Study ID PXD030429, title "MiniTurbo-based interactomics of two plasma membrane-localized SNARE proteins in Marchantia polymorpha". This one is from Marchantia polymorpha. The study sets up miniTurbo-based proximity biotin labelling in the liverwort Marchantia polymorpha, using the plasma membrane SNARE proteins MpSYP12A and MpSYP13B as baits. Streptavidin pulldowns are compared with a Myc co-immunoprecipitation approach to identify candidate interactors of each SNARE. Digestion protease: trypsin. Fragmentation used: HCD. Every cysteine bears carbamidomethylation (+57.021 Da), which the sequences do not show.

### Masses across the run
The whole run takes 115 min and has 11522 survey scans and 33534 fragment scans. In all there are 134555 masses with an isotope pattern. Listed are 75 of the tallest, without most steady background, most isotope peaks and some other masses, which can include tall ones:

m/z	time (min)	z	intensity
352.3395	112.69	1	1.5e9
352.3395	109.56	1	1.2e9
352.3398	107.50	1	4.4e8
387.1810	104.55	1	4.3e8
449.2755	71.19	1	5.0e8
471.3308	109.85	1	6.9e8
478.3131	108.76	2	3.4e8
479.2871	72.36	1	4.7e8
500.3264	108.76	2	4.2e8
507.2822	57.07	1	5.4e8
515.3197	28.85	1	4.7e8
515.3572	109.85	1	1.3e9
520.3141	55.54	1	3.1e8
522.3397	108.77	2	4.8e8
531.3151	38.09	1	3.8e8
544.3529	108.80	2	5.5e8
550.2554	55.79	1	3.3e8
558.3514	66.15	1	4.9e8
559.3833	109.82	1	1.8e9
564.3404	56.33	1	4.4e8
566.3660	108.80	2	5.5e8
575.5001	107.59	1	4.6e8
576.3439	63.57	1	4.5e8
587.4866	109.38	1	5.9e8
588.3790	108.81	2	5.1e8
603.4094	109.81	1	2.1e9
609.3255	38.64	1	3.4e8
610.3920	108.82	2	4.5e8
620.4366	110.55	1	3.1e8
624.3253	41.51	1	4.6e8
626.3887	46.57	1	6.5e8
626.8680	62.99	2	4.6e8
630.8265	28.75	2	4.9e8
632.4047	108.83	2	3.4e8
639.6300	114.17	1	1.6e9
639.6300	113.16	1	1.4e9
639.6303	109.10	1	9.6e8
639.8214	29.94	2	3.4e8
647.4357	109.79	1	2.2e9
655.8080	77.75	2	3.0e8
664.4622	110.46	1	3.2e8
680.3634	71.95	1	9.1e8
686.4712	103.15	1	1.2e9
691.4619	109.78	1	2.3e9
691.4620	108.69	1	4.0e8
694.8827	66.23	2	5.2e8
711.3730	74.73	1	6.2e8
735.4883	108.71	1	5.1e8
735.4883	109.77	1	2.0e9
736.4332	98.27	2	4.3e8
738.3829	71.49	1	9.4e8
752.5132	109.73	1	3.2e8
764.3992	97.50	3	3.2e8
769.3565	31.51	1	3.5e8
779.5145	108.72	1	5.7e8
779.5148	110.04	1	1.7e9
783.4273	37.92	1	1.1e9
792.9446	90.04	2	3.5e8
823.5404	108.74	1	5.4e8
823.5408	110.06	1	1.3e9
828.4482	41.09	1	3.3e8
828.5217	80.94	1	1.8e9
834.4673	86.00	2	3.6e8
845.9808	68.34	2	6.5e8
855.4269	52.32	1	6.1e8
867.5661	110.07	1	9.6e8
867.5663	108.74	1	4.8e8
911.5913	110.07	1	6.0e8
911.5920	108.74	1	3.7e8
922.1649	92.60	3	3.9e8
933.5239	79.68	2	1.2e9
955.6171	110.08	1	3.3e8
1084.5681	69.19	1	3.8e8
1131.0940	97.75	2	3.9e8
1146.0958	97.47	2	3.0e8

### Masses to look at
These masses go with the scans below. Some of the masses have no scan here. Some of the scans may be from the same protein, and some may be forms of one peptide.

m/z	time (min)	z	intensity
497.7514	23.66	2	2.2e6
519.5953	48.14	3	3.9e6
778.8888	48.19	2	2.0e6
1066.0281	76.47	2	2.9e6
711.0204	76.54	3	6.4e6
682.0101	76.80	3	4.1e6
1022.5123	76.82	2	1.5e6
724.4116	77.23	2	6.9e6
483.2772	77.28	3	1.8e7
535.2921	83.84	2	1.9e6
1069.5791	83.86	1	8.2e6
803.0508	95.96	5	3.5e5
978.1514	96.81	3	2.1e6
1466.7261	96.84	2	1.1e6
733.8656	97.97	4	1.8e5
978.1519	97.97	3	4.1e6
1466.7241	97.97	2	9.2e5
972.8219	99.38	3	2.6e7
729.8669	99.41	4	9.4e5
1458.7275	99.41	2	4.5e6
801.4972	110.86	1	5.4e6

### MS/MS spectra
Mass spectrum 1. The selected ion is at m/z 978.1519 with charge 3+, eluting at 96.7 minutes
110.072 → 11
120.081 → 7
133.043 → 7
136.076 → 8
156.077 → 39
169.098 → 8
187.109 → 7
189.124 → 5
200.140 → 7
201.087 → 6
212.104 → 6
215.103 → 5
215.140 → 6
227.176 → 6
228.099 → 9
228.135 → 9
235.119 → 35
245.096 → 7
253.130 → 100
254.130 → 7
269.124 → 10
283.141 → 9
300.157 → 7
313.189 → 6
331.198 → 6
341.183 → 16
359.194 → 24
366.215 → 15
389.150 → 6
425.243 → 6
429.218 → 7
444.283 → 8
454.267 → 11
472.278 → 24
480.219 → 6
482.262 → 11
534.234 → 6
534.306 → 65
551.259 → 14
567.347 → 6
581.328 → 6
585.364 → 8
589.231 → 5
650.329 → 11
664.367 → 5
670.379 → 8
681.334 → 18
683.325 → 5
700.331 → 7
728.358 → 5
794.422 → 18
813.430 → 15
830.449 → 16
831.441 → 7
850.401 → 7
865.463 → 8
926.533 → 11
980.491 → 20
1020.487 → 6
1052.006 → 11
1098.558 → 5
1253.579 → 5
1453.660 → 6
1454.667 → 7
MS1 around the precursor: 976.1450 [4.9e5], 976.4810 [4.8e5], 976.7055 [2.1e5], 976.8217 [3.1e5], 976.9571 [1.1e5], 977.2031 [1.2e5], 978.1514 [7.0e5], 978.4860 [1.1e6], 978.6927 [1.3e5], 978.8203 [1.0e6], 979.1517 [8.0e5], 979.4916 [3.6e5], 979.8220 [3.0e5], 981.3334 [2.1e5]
Candidates, best first:
1. GSTLIINMPGNPNAVAECLDALM[Oxidation]PALPH: 99%
Source protein: Molybdopterin biosynthesis protein CNX1 (AXG93_4295s1190, A0A176WB58)
Marked peaks: 156.077 is y(1) | 253.130 is y(2) | 366.215 is y(3) | 534.306 is y(5) | 681.334 is y(6) | 794.422 is y(7) | 865.463 is y(8) | 980.491 is y(9) | 1052.006 is y(20)++ | 359.194 is b(4) | 472.278 is b(5) | 585.364 is b(6) | 830.449 is b(8) | 1098.558 is b(11) | 235.119 is y(2)-H2O | 228.099 is b(3)-H2O | 341.183 is b(4)-H2O | 454.267 is b(5)-H2O | 567.347 is b(6)-H2O | 331.198 is a(4) | 444.283 is a(5) | 169.098 is internal-PA | 200.140 is internal-IN-CO | 201.087 is internal-AE | 212.104 is internal-NP | 215.140 is internal-TL | 227.176 is internal-LI | 228.135 is internal-IN | 245.096 is internal-M[Oxidation]P | 269.124 is internal-PGN | 283.141 is internal-PNA | 300.157 is internal-VAE | 389.150 is internal-CLD | 429.218 is internal-ALM[Oxidation]P | 480.219 is internal-PGNPN | 551.259 is internal-PGNPNA | 110.072 is imm H | 133.043 is imm C(cam)

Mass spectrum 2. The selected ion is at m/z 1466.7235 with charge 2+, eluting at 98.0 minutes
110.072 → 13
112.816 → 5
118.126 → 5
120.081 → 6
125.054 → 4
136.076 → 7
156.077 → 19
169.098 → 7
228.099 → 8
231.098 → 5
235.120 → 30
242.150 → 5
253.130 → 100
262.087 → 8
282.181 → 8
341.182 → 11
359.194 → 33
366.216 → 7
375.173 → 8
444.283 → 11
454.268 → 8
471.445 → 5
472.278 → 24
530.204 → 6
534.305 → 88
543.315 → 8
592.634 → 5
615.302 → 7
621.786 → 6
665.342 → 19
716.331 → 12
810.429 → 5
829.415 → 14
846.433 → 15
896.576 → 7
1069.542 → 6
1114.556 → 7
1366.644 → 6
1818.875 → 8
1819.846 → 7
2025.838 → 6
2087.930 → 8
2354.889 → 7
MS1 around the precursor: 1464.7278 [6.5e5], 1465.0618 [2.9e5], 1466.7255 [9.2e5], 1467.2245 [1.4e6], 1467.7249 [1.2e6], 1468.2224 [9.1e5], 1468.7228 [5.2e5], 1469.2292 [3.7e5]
The same neutral mass as scan 1, at another charge. A modification may sit on another residue here, which would move the fragments between the two sites. Shared peaks include scan 1's b(4), b(5), y(1), y(2), y(3) and y(5).
Candidates, best first:
1. GSTLIINM[Oxidation]PGNPNAVAECLDALMPALPH: 90%
Source protein: Molybdopterin biosynthesis protein CNX1 (AXG93_4295s1190, A0A176WB58)
Marked peaks: 156.077 is y(1) | 253.130 is y(2) | 366.216 is y(3) | 534.305 is y(5) | 665.342 is y(6) | 1366.644 is y(12) | 1818.875 is y(17) | 359.194 is b(4) | 472.278 is b(5) | 846.433 is b(8) | 1114.556 is b(11) | 235.120 is y(2)-H2O | 228.099 is b(3)-H2O | 341.182 is b(4)-H2O | 454.268 is b(5)-H2O | 829.415 is b(8)-NH3 | 444.283 is a(5) | 169.098 is internal-PA | 242.150 is internal-AVA | 262.087 is internal-NM[Oxidation] | 282.181 is internal-PAL | 110.072 is imm H

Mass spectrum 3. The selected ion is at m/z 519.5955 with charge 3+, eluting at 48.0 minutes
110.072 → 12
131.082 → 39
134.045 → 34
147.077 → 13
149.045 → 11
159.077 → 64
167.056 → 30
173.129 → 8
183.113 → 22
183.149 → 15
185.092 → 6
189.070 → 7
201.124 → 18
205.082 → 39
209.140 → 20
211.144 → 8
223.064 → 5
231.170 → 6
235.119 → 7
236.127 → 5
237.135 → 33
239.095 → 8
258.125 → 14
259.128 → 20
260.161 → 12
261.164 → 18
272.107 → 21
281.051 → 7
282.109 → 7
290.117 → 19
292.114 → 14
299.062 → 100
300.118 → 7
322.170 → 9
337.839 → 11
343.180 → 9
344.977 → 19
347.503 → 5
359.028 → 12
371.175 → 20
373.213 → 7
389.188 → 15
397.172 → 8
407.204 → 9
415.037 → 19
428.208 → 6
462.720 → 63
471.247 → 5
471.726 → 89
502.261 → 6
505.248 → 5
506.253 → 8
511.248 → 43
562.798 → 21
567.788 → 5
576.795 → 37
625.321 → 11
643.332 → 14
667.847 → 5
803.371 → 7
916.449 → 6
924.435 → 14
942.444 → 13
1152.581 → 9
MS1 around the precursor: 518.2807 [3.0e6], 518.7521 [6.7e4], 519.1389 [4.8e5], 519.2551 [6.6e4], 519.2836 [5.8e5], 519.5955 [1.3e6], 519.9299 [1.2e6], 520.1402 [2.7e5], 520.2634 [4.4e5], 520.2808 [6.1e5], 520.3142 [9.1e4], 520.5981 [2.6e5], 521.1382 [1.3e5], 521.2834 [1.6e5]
Candidates, best first:
1. HVPHATPDSPIISAD: 99%
Source protein: Molybdopterin biosynthesis protein CNX1 (AXG93_4295s1190, A0A176WB58)
Marked peaks: 134.045 is y(1) | 205.082 is y(2) | 292.114 is y(3) | 237.135 is b(2) | 471.247 is b(4) | 236.127 is b(4)++ | 643.332 is b(6) | 322.170 is b(6)++ | 428.208 is b(8)++ | 942.444 is b(9) | 471.726 is b(9)++ | 1152.581 is b(11) | 576.795 is b(11)++ | 625.321 is b(6)-H2O | 924.435 is b(9)-H2O | 462.720 is b(9)-H2O++ | 511.248 is b(10)-H2O++ | 567.788 is b(11)-H2O++ | 667.847 is b(13)-H2O++ | 209.140 is a(2) | 131.082 is internal-SA-CO | 159.077 is internal-SA | 173.129 is internal-IS-CO | 183.113 is internal-IS-H2O | 183.149 is internal-PI-CO | 185.092 is internal-SP | 201.124 is internal-IS | 211.144 is internal-PI | 235.119 is internal-PH | 282.109 is internal-PDS-H2O | 300.118 is internal-PDS | 397.172 is internal-PDSP | 407.204 is internal-PHAT | 110.072 is imm H

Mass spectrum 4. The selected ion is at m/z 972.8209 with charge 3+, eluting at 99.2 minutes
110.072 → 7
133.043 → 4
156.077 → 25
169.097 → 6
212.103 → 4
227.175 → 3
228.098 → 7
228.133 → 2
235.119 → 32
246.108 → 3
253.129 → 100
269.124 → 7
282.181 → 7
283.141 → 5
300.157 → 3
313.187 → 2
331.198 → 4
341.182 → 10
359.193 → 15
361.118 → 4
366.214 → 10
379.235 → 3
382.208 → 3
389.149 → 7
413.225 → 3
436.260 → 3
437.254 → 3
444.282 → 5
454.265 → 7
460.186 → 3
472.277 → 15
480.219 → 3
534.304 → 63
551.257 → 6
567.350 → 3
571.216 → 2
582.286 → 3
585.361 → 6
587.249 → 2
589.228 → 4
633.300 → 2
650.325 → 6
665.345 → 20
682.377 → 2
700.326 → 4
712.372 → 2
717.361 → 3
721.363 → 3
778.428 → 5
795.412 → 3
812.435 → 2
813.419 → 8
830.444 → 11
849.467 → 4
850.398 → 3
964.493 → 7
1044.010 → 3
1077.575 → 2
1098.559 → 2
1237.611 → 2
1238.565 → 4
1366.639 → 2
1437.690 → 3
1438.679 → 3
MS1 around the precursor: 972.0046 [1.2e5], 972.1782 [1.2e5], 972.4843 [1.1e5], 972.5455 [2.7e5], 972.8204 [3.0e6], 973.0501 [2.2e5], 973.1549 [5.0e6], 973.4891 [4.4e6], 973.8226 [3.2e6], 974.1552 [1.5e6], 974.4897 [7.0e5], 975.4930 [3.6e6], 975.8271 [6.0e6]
Compared with scan 2, the neutral mass is about 15.99 Da lighter. The peaks in common include that scan's b(4), b(5), y(1), y(2), y(3), y(5), y(6) and y(12). Shifted by that mass: scan 2's b(8) to 830.444, b(11) to 1098.559.
Candidates, best first:
1. GSTLIINMPGNPNAVAECLDALMPALPH: 99%
Source protein: Molybdopterin biosynthesis protein CNX1 (AXG93_4295s1190, A0A176WB58)
Marked peaks: 156.077 is y(1) | 253.129 is y(2) | 366.214 is y(3) | 437.254 is y(4) | 534.304 is y(5) | 665.345 is y(6) | 778.428 is y(7) | 849.467 is y(8) | 964.493 is y(9) | 1077.575 is y(10) | 1237.611 is y(11) | 1366.639 is y(12) | 1437.690 is y(13) | 1044.010 is y(20)++ | 246.108 is b(3) | 359.193 is b(4) | 472.277 is b(5) | 585.361 is b(6) | 830.444 is b(8) | 1098.559 is b(11) | 235.119 is y(2)-H2O | 228.098 is b(3)-H2O | 341.182 is b(4)-H2O | 454.265 is b(5)-H2O | 567.350 is b(6)-H2O | 682.377 is b(7)-NH3 | 812.435 is b(8)-H2O | 813.419 is b(8)-NH3 | 331.198 is a(4) | 444.282 is a(5) | 169.097 is internal-PA | 212.103 is internal-NP | 227.175 is internal-LI | 228.133 is internal-IN | 269.124 is internal-PGN | 282.181 is internal-PAL | 283.141 is internal-PNA | 300.157 is internal-VAE | 361.118 is internal-AEC | 379.235 is internal-PALP | 382.208 is internal-PNAV | 389.149 is internal-CLD | 413.225 is internal-ALMP | 460.186 is internal-VAEC | 480.219 is internal-PGNPN | 551.257 is internal-PGNPNA | 582.286 is internal-PNAVAE | 110.072 is imm H | 133.043 is imm C(cam)

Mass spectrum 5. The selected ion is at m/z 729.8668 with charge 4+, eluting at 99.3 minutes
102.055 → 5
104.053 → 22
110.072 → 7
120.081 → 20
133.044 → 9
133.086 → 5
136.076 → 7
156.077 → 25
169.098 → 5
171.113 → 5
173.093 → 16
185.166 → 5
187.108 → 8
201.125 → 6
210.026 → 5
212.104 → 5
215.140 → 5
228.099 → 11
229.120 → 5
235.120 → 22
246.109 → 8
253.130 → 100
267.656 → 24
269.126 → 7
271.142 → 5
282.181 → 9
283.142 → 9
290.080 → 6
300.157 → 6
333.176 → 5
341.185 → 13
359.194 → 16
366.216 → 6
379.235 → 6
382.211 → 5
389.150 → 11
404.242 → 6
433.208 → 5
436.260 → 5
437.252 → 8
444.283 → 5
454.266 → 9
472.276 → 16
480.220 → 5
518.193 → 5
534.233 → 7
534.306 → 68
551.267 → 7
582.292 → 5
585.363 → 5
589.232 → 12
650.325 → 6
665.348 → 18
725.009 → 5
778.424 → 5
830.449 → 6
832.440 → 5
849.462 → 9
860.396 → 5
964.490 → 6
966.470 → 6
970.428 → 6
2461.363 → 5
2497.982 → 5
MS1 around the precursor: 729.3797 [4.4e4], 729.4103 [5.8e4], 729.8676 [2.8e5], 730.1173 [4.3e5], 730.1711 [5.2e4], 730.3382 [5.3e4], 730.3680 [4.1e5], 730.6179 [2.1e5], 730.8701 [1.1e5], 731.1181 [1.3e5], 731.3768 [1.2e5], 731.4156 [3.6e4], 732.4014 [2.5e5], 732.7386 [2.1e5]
The same neutral mass as scan 4, in a different charge state and at about the same time. Shared peaks include that scan's y(2), y(3), y(4), y(5), y(6), y(7), y(8) and y(9).
Candidates, best first:
1. GSTLIINMPGNPNAVAECLDALMPALPH: 99%
Source protein: Molybdopterin biosynthesis protein CNX1 (AXG93_4295s1190, A0A176WB58)
Marked peaks: 156.077 is y(1) | 253.130 is y(2) | 366.216 is y(3) | 437.252 is y(4) | 534.306 is y(5) | 267.656 is y(5)++ | 665.348 is y(6) | 333.176 is y(6)++ | 778.424 is y(7) | 849.462 is y(8) | 964.490 is y(9) | 246.109 is b(3) | 359.194 is b(4) | 472.276 is b(5) | 585.363 is b(6) | 830.449 is b(8) | 235.120 is y(2)-H2O | 228.099 is b(3)-H2O | 341.185 is b(4)-H2O | 454.266 is b(5)-H2O | 444.283 is a(5) | 169.098 is internal-PA | 171.113 is internal-AV | 201.125 is internal-LD-CO | 212.104 is internal-NP | 215.140 is internal-TL | 229.120 is internal-LD | 269.126 is internal-PGN | 282.181 is internal-PAL | 283.142 is internal-PNA | 290.080 is internal-EC | 300.157 is internal-VAE | 379.235 is internal-PALP | 382.211 is internal-PNAV | 389.150 is internal-CLD | 480.220 is internal-PGNPN | 518.193 is internal-ECLD | 582.292 is internal-PNAVAE | 102.055 is imm E | 104.053 is imm M | 110.072 is imm H | 133.044 is imm C(cam)

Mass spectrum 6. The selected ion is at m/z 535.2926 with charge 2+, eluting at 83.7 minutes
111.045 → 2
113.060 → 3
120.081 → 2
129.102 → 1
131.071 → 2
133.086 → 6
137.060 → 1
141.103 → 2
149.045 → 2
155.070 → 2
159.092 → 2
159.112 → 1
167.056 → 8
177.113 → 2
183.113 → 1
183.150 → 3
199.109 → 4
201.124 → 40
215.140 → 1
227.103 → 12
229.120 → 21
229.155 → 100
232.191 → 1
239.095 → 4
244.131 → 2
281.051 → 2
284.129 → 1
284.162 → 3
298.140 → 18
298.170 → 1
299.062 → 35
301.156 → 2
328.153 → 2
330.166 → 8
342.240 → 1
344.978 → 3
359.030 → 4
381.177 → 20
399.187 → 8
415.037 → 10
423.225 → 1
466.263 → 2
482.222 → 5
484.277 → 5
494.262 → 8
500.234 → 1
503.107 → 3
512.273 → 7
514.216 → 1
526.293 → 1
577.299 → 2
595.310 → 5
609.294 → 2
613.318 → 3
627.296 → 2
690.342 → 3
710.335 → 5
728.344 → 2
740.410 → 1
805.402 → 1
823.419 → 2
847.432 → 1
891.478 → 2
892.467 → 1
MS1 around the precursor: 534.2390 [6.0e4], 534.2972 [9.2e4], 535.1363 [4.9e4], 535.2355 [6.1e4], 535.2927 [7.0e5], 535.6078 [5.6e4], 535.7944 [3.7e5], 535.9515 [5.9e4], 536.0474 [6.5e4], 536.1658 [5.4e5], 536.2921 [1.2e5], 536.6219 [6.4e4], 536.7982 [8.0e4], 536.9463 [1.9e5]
Candidates, best first:
1. DITPEATLPL: 98%
Source protein: Molybdopterin biosynthesis protein CNX1 (AXG93_4295s1190, A0A176WB58)
Marked peaks: 229.155 is y(2) | 342.240 is y(3) | 740.410 is y(7) | 229.120 is b(2) | 330.166 is b(3) | 627.296 is b(6) | 728.344 is b(7) | 609.294 is b(6)-H2O | 710.335 is b(7)-H2O | 823.419 is b(8)-H2O | 201.124 is a(2) | 526.293 is precursor-H2O++ | 199.109 is internal-TP | 215.140 is internal-IT | 227.103 is internal-PE | 298.140 is internal-PEA | 328.153 is internal-TPE | 399.187 is internal-TPEA | 512.273 is internal-PEATL

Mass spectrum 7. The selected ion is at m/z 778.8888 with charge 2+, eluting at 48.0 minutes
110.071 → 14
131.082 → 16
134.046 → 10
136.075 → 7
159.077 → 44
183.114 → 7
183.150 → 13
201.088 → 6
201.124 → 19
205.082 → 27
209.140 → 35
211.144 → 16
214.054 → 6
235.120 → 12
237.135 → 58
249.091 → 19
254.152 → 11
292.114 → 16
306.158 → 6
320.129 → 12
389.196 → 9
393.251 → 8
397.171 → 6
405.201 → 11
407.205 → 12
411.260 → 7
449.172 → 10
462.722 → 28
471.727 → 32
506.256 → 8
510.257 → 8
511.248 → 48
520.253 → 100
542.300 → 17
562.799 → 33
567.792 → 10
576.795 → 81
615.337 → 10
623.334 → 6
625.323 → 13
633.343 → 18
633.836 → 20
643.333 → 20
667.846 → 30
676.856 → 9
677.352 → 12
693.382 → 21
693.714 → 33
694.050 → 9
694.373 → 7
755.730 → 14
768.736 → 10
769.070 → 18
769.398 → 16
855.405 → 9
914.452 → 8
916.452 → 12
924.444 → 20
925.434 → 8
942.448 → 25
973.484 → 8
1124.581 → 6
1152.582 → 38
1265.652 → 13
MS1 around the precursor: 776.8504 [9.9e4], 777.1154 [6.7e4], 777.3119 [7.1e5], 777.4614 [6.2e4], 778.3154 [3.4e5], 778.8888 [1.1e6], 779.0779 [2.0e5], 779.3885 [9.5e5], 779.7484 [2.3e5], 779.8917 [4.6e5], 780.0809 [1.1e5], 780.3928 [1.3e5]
The same neutral mass as scan 3, in a different charge state and at about the same time. Recurring here: that scan's b(6), b(9), b(9)++, b(11), b(11)++, y(1), y(2) and y(3).
Candidates, best first:
1. HVPHATPDSPIISAD: 99%
Source protein: Molybdopterin biosynthesis protein CNX1 (AXG93_4295s1190, A0A176WB58)
Marked peaks: 134.046 is y(1) | 205.082 is y(2) | 292.114 is y(3) | 405.201 is y(4) | 615.337 is y(6) | 914.452 is y(9) | 237.135 is b(2) | 643.333 is b(6) | 855.405 is b(8) | 942.448 is b(9) | 471.727 is b(9)++ | 520.253 is b(10)++ | 1152.582 is b(11) | 576.795 is b(11)++ | 1265.652 is b(12) | 633.343 is b(12)++ | 676.856 is b(13)++ | 625.323 is b(6)-H2O | 924.444 is b(9)-H2O | 462.722 is b(9)-H2O++ | 511.248 is b(10)-H2O++ | 567.792 is b(11)-H2O++ | 667.846 is b(13)-H2O++ | 209.140 is a(2) | 1124.581 is a(11) | 131.082 is internal-SA-CO | 159.077 is internal-SA | 183.114 is internal-IS-H2O | 183.150 is internal-PI-CO | 201.124 is internal-IS | 211.144 is internal-PI | 235.120 is internal-PH | 306.158 is internal-PHA | 397.171 is internal-PDSP | 407.205 is internal-PHAT | 411.260 is internal-SPII | 510.257 is internal-PDSPI | 110.071 is imm H | 677.352 is b(13)++ 13C

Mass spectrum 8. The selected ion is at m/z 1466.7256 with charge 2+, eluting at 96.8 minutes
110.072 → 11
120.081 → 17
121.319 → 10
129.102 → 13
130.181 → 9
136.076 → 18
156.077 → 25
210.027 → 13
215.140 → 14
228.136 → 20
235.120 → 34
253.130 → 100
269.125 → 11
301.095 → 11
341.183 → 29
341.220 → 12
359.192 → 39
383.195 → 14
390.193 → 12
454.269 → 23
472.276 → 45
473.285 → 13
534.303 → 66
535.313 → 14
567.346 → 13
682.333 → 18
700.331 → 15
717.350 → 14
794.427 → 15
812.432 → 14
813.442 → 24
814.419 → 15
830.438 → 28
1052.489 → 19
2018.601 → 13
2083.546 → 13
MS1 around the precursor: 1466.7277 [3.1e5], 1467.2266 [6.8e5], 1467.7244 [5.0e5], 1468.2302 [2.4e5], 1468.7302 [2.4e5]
Same neutral mass as scan 1, at another charge and at about the same time. Recurring here: scan 1's b(4), b(5), b(8), y(1), y(2), y(5) and y(7).
Candidates, best first:
1. GSTLIINMPGNPNAVAECLDALM[Oxidation]PALPH: 90%
Source protein: Molybdopterin biosynthesis protein CNX1 (AXG93_4295s1190, A0A176WB58)
Marked peaks: 156.077 is y(1) | 253.130 is y(2) | 534.303 is y(5) | 794.427 is y(7) | 359.192 is b(4) | 472.276 is b(5) | 830.438 is b(8) | 235.120 is y(2)-H2O | 341.183 is b(4)-H2O | 454.269 is b(5)-H2O | 567.346 is b(6)-H2O | 812.432 is b(8)-H2O | 215.140 is internal-TL | 228.136 is internal-IN | 269.125 is internal-PGN | 341.220 is internal-IIN | 110.072 is imm H

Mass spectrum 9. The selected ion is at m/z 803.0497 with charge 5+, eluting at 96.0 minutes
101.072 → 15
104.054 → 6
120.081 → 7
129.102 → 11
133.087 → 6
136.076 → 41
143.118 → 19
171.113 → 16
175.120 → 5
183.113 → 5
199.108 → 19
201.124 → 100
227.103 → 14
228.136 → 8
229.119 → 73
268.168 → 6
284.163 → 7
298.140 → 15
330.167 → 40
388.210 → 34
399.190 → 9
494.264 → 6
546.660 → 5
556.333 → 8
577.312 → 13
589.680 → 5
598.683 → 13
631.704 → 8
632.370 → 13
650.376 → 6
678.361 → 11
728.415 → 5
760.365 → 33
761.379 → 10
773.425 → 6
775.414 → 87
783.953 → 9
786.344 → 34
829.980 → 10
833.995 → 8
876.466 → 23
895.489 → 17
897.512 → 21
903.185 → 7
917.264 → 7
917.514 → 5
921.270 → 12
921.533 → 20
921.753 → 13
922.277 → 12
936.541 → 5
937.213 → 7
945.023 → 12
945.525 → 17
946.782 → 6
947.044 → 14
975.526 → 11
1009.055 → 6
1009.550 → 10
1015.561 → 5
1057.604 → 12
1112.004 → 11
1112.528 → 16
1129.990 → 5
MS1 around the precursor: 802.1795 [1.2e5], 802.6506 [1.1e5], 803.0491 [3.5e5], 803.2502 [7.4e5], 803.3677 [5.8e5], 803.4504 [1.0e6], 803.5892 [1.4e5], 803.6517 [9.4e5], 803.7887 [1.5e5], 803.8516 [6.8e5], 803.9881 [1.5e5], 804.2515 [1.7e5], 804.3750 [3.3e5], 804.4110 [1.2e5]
Candidates, best first:
1. DITPEATLPLLHKQAPGIVQVMLNKSLQVTPTAMLSR: 90%
Source protein: Molybdopterin biosynthesis protein CNX1 (AXG93_4295s1190, A0A176WB58)
Marked peaks: 175.120 is y(1) | 577.312 is y(5) | 678.361 is y(6) | 775.414 is y(7) | 388.210 is y(7)++ | 876.466 is y(8) | 975.526 is y(9) | 773.425 is y(14)++ | 895.489 is y(16)++ | 945.023 is y(17)++ | 1009.055 is y(18)++ | 1057.604 is y(29)+++ | 229.119 is b(2) | 330.167 is b(3) | 201.124 is a(2) | 143.118 is internal-GI-CO | 171.113 is internal-GI | 199.108 is internal-TP | 227.103 is internal-PE | 228.136 is internal-VQ | 268.168 is internal-PGI | 298.140 is internal-PEA | 399.190 is internal-TPEA | 101.072 is imm Q | 104.054 is imm M | 945.525 is y(17)++ 13C | 1009.550 is y(18)++ 13C

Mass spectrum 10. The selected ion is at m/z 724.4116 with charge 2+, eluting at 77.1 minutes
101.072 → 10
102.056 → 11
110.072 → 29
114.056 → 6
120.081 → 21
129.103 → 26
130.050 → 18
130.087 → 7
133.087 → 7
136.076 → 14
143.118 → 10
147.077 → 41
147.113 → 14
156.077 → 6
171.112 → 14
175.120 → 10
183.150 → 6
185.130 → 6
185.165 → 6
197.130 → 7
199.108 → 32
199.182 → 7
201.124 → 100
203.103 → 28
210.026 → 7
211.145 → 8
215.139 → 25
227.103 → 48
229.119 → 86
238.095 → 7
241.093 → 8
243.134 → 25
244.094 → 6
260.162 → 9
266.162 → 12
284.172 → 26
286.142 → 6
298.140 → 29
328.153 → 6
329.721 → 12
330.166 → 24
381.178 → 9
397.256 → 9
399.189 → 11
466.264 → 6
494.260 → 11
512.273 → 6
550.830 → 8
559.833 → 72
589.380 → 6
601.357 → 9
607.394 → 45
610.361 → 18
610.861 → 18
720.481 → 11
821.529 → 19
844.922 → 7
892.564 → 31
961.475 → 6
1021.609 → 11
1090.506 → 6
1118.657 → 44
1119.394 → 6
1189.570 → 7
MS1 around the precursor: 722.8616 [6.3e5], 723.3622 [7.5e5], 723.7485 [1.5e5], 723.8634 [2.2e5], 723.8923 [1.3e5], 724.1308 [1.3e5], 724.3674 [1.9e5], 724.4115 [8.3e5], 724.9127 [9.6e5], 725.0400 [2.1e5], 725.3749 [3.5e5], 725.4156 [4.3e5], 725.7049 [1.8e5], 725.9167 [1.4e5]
Relative to scan 6, this peptide measures about 378.24 Da heavier. Shared peaks include scan 6's b(2) and b(3). Moved by the same mass: that scan's y(2) to 607.394 (y(5) here), y(3) to 720.481 (y(6) here), y(7) to 1118.657 (y(10) here).
Candidates, best first:
1. DITPEATLPLLHK: 99%
Source protein: Molybdopterin biosynthesis protein CNX1 (AXG93_4295s1190, A0A176WB58)
Marked peaks: 147.113 is y(1) | 284.172 is y(2) | 397.256 is y(3) | 607.394 is y(5) | 720.481 is y(6) | 821.529 is y(7) | 892.564 is y(8) | 1021.609 is y(9) | 1118.657 is y(10) | 559.833 is y(10)++ | 610.361 is y(11)++ | 229.119 is b(2) | 330.166 is b(3) | 129.103 is y(1)-H2O | 130.087 is y(1)-NH3 | 266.162 is y(2)-H2O | 550.830 is y(10)-H2O++ | 601.357 is y(11)-H2O++ | 201.124 is a(2) | 171.112 is internal-TP-CO | 183.150 is internal-LP-CO | 197.130 is internal-IT-H2O | 199.108 is internal-TP | 211.145 is internal-LP | 215.139 is internal-IT | 227.103 is internal-PE | 298.140 is internal-PEA | 328.153 is internal-TPE | 399.189 is internal-TPEA | 512.273 is internal-PEATL | 102.056 is imm E | 110.072 is imm H | 610.861 is y(11)++ 13C

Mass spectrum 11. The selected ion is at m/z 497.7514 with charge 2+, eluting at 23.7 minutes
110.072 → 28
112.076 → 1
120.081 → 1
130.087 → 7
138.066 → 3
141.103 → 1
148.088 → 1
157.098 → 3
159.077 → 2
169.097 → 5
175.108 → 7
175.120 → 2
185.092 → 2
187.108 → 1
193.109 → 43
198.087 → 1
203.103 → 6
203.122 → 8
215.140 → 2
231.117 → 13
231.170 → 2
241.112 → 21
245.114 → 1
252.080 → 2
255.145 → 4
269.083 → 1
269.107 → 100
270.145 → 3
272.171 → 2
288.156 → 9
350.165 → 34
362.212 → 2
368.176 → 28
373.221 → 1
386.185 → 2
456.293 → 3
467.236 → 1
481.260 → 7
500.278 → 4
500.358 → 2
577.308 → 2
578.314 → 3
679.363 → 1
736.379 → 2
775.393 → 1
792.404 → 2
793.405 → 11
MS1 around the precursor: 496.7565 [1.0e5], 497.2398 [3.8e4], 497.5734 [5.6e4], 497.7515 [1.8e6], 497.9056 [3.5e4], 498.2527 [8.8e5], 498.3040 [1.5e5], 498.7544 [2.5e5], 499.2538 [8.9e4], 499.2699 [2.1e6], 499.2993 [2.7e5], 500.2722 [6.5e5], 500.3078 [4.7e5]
Candidates, best first:
1. TTGGTGFTPR: 80%
Source protein: Molybdopterin biosynthesis protein CNX1 (AXG93_4295s1190, A0A176WB58), if the peptide is right
Marked peaks: 175.120 is y(1) | 272.171 is y(2) | 373.221 is y(3) | 577.308 is y(5) | 792.404 is y(8) | 203.103 is b(2) | 255.145 is y(2)-NH3 | 185.092 is b(2)-H2O | 175.108 is a(2) | 120.081 is imm F

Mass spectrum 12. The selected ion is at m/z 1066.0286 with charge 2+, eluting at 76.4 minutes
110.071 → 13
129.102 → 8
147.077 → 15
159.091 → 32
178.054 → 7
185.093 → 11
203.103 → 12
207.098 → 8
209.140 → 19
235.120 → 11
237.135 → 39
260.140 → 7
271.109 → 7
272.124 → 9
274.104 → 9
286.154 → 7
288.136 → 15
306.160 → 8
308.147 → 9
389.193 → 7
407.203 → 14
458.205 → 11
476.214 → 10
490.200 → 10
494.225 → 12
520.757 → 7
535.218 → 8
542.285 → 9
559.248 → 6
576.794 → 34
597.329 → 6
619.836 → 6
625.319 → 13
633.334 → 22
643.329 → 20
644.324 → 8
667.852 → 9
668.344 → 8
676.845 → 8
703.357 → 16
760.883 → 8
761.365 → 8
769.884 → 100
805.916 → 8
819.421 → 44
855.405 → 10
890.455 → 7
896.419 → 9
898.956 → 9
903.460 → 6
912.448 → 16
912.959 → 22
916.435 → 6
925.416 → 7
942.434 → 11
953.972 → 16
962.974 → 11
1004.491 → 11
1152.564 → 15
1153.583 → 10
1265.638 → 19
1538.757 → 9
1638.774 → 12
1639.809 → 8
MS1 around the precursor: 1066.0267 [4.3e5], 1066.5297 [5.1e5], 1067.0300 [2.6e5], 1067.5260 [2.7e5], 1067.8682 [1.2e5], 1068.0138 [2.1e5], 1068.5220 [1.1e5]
Relative to scan 3, this peptide measures about 574.28 Da heavier. Shared peaks include scan 3's b(2), b(6), b(9), b(11) and b(11)++.
Candidates, best first:
1. HVPHATPDSPIISADVWTTS: 99%
Source protein: Molybdopterin biosynthesis protein CNX1 (AXG93_4295s1190, A0A176WB58)
Marked peaks: 207.098 is y(2) | 308.147 is y(3) | 494.225 is y(4) | 237.135 is b(2) | 542.285 is b(5) | 643.329 is b(6) | 855.405 is b(8) | 942.434 is b(9) | 1152.564 is b(11) | 576.794 is b(11)++ | 633.334 is b(12)++ | 676.845 is b(13)++ | 1538.757 is b(15) | 769.884 is b(15)++ | 819.421 is b(16)++ | 912.448 is b(17)++ | 962.974 is b(18)++ | 476.214 is y(4)-H2O | 625.319 is b(6)-H2O | 667.852 is b(13)-H2O++ | 703.357 is b(14)-H2O++ | 760.883 is b(15)-H2O++ | 903.460 is b(17)-H2O++ | 953.972 is b(18)-H2O++ | 1004.491 is b(19)-H2O++ | 209.140 is a(2) | 185.093 is internal-SP | 203.103 is internal-TT | 235.120 is internal-PH | 260.140 is internal-WT-CO | 274.104 is internal-SAD | 286.154 is internal-VW | 288.136 is internal-WT | 407.203 is internal-PHAT | 110.071 is imm H | 159.091 is imm W

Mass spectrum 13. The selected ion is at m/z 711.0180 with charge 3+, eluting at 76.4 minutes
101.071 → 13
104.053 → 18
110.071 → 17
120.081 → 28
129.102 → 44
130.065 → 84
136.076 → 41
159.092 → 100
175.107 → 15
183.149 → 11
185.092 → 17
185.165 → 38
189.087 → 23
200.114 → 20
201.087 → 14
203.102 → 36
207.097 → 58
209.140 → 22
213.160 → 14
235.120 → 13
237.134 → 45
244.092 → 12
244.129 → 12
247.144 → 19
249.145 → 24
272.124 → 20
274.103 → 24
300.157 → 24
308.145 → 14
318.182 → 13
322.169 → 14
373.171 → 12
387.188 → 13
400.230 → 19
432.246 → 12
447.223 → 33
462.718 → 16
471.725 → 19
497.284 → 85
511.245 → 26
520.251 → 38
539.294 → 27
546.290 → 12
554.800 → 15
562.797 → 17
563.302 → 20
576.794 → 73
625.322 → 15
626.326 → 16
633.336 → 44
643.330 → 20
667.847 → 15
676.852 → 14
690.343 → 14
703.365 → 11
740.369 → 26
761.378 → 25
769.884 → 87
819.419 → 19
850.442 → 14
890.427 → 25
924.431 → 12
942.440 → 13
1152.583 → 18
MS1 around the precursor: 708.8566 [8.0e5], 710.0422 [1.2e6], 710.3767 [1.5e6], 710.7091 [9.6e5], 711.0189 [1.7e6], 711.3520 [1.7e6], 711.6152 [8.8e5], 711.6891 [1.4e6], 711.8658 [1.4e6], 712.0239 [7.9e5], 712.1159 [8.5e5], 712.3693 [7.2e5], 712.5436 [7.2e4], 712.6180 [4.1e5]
Same neutral mass as scan 12, in a different charge state and at about the same time. The peaks in common include that scan's b(11), b(11)++, b(12)++, b(13)++, b(15)++, b(16)++, y(2) and y(3).
Candidates, best first:
1. HVPHATPDSPIISADVWTTS: 99%
Source protein: Molybdopterin biosynthesis protein CNX1 (AXG93_4295s1190, A0A176WB58)
Marked peaks: 207.097 is y(2) | 308.145 is y(3) | 237.134 is b(2) | 643.330 is b(6) | 322.169 is b(6)++ | 942.440 is b(9) | 471.725 is b(9)++ | 520.251 is b(10)++ | 1152.583 is b(11) | 576.794 is b(11)++ | 633.336 is b(12)++ | 676.852 is b(13)++ | 769.884 is b(15)++ | 819.419 is b(16)++ | 189.087 is y(2)-H2O | 890.427 is y(17)-H2O++ | 625.322 is b(6)-H2O | 924.431 is b(9)-H2O | 462.718 is b(9)-H2O++ | 511.245 is b(10)-H2O++ | 667.847 is b(13)-H2O++ | 703.365 is b(14)-H2O++ | 209.140 is a(2) | 175.107 is internal-TT-CO | 185.092 is internal-SP | 203.102 is internal-TT | 235.120 is internal-PH | 274.103 is internal-SAD | 373.171 is internal-SADV | 387.188 is internal-ISAD | 110.071 is imm H | 159.092 is imm W

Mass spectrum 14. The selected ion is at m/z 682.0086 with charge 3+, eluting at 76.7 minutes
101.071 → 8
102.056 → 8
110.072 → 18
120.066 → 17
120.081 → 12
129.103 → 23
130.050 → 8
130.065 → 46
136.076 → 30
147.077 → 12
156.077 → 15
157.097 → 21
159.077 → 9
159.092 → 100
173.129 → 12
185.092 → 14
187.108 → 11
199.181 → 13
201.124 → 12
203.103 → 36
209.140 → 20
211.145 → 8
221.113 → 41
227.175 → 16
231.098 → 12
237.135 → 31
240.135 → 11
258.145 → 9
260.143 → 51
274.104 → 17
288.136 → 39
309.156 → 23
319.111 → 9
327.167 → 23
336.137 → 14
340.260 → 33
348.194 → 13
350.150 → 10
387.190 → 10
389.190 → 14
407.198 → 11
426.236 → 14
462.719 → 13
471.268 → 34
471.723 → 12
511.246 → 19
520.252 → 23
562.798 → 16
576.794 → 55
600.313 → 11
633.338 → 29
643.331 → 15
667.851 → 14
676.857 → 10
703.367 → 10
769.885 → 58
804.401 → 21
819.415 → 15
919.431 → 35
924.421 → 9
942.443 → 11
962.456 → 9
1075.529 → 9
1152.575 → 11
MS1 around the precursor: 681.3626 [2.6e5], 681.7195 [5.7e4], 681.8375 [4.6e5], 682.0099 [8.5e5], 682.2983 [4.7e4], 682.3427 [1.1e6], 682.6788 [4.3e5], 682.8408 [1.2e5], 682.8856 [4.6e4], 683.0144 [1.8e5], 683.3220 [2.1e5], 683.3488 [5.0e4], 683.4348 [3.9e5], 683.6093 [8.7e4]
Compared with scan 13, the neutral mass is about 87.03 Da lighter. Recurring here: that scan's b(9)++, b(10)++, b(11), b(11)++, b(12)++, b(13)++, b(15)++ and b(16)++. Moved by the same mass: that scan's y(2) to 120.066 (y(1) here), y(3) to 221.113 (y(2) here).
Candidates, best first:
1. HVPHATPDSPIISADVWTT: 99%
Source protein: Molybdopterin biosynthesis protein CNX1 (AXG93_4295s1190, A0A176WB58)
Marked peaks: 120.066 is y(1) | 221.113 is y(2) | 407.198 is y(3) | 237.135 is b(2) | 643.331 is b(6) | 942.443 is b(9) | 471.723 is b(9)++ | 520.252 is b(10)++ | 1152.575 is b(11) | 576.794 is b(11)++ | 633.338 is b(12)++ | 676.857 is b(13)++ | 769.885 is b(15)++ | 819.415 is b(16)++ | 102.056 is y(1)-H2O | 203.103 is y(2)-H2O | 462.719 is b(9)-H2O++ | 511.246 is b(10)-H2O++ | 667.851 is b(13)-H2O++ | 703.367 is b(14)-H2O++ | 209.140 is a(2) | 157.097 is internal-SP-CO | 159.077 is internal-SA | 173.129 is internal-IS-CO | 185.092 is internal-SP | 199.181 is internal-II-CO | 201.124 is internal-IS | 211.145 is internal-PI | 227.175 is internal-II | 274.104 is internal-SAD | 288.136 is internal-WT | 387.190 is internal-ISAD | 110.072 is imm H | 159.092 is imm W

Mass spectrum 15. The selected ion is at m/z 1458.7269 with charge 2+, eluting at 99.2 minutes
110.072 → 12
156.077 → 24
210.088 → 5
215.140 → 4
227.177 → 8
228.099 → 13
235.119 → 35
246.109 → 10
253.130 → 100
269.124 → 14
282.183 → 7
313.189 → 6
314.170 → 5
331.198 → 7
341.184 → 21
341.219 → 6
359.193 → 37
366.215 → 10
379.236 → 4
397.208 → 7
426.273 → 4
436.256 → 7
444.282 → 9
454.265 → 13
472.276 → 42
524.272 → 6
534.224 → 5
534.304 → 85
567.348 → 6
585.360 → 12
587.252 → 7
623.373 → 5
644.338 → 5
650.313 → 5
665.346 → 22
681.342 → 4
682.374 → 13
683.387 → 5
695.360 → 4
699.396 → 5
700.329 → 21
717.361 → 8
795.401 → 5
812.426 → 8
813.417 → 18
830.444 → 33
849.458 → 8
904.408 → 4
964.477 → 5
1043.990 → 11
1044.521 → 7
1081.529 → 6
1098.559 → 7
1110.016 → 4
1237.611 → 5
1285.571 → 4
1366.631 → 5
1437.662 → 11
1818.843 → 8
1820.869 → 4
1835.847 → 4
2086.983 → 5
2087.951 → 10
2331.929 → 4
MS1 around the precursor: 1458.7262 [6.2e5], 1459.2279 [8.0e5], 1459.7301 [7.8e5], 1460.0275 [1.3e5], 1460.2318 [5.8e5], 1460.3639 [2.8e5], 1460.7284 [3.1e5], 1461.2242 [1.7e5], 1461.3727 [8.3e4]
The same neutral mass as scan 5, at another charge and at about the same time. Shared peaks include scan 5's b(8), y(1), y(2), y(3), y(5), y(6), y(8) and y(9).
Candidates, best first:
1. GSTLIINMPGNPNAVAECLDALMPALPH: 99%
Source protein: Molybdopterin biosynthesis protein CNX1 (AXG93_4295s1190, A0A176WB58)
Marked peaks: 156.077 is y(1) | 253.130 is y(2) | 366.215 is y(3) | 534.304 is y(5) | 665.346 is y(6) | 849.458 is y(8) | 964.477 is y(9) | 1237.611 is y(11) | 1366.631 is y(12) | 1437.662 is y(13) | 2086.983 is y(20) | 1043.990 is y(20)++ | 246.109 is b(3) | 359.193 is b(4) | 472.276 is b(5) | 585.360 is b(6) | 699.396 is b(7) | 830.444 is b(8) | 1098.559 is b(11) | 235.119 is y(2)-H2O | 795.401 is y(15)-H2O++ | 228.099 is b(3)-H2O | 341.184 is b(4)-H2O | 454.265 is b(5)-H2O | 567.348 is b(6)-H2O | 682.374 is b(7)-NH3 | 812.426 is b(8)-H2O | 813.417 is b(8)-NH3 | 1081.529 is b(11)-NH3 | 331.198 is a(4) | 444.282 is a(5) | 215.140 is internal-TL | 227.177 is internal-LI | 269.124 is internal-PGN | 282.183 is internal-PAL | 341.219 is internal-IIN | 379.236 is internal-PALP | 110.072 is imm H

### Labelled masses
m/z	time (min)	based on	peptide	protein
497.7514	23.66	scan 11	TTGGTGFTPR (uncertain)	Molybdopterin biosynthesis protein CNX1 (A0A176WB58), if the peptide is right
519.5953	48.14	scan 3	HVPHATPDSPIISAD	Molybdopterin biosynthesis protein CNX1 (A0A176WB58)
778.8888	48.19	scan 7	HVPHATPDSPIISAD	Molybdopterin biosynthesis protein CNX1 (A0A176WB58)
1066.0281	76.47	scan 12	HVPHATPDSPIISADVWTTS	Molybdopterin biosynthesis protein CNX1 (A0A176WB58)
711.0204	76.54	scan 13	HVPHATPDSPIISADVWTTS	Molybdopterin biosynthesis protein CNX1 (A0A176WB58)
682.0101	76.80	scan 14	HVPHATPDSPIISADVWTT	Molybdopterin biosynthesis protein CNX1 (A0A176WB58)
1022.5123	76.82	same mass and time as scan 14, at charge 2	HVPHATPDSPIISADVWTT	Molybdopterin biosynthesis protein CNX1 (A0A176WB58)
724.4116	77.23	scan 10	DITPEATLPLLHK	Molybdopterin biosynthesis protein CNX1 (A0A176WB58)
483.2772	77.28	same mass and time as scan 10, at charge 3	DITPEATLPLLHK	Molybdopterin biosynthesis protein CNX1 (A0A176WB58)
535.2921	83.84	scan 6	DITPEATLPL	Molybdopterin biosynthesis protein CNX1 (A0A176WB58)
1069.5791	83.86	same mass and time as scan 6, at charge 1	DITPEATLPL	Molybdopterin biosynthesis protein CNX1 (A0A176WB58)
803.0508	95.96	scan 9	DITPEATLPLLHKQAPGIVQVMLNKSLQVTPTAMLSR	Molybdopterin biosynthesis protein CNX1 (A0A176WB58)
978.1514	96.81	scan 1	GSTLIINMPGNPNAVAECLDALM[Oxidation]PALPH	Molybdopterin biosynthesis protein CNX1 (A0A176WB58)
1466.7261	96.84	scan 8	GSTLIINMPGNPNAVAECLDALM[Oxidation]PALPH	Molybdopterin biosynthesis protein CNX1 (A0A176WB58)
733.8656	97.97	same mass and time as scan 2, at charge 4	GSTLIINM[Oxidation]PGNPNAVAECLDALMPALPH	Molybdopterin biosynthesis protein CNX1 (A0A176WB58)
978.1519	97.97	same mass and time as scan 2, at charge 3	GSTLIINM[Oxidation]PGNPNAVAECLDALMPALPH	Molybdopterin biosynthesis protein CNX1 (A0A176WB58)
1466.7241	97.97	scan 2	GSTLIINM[Oxidation]PGNPNAVAECLDALMPALPH	Molybdopterin biosynthesis protein CNX1 (A0A176WB58)
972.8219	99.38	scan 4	GSTLIINMPGNPNAVAECLDALMPALPH	Molybdopterin biosynthesis protein CNX1 (A0A176WB58)
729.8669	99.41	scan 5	GSTLIINMPGNPNAVAECLDALMPALPH	Molybdopterin biosynthesis protein CNX1 (A0A176WB58)
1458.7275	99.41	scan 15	GSTLIINMPGNPNAVAECLDALMPALPH	Molybdopterin biosynthesis protein CNX1 (A0A176WB58)
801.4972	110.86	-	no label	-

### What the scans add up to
- Scans 1, 2, 3, 4, 5, 6, 7, 8, 9, 10, 12, 13, 14 and 15: 7 peptides of Molybdopterin biosynthesis protein CNX1 (AXG93_4295s1190, A0A176WB58). These scans cover residues 546-582, 589-616 and 632-651 of its 672 residues. Scan 11 may belong here too.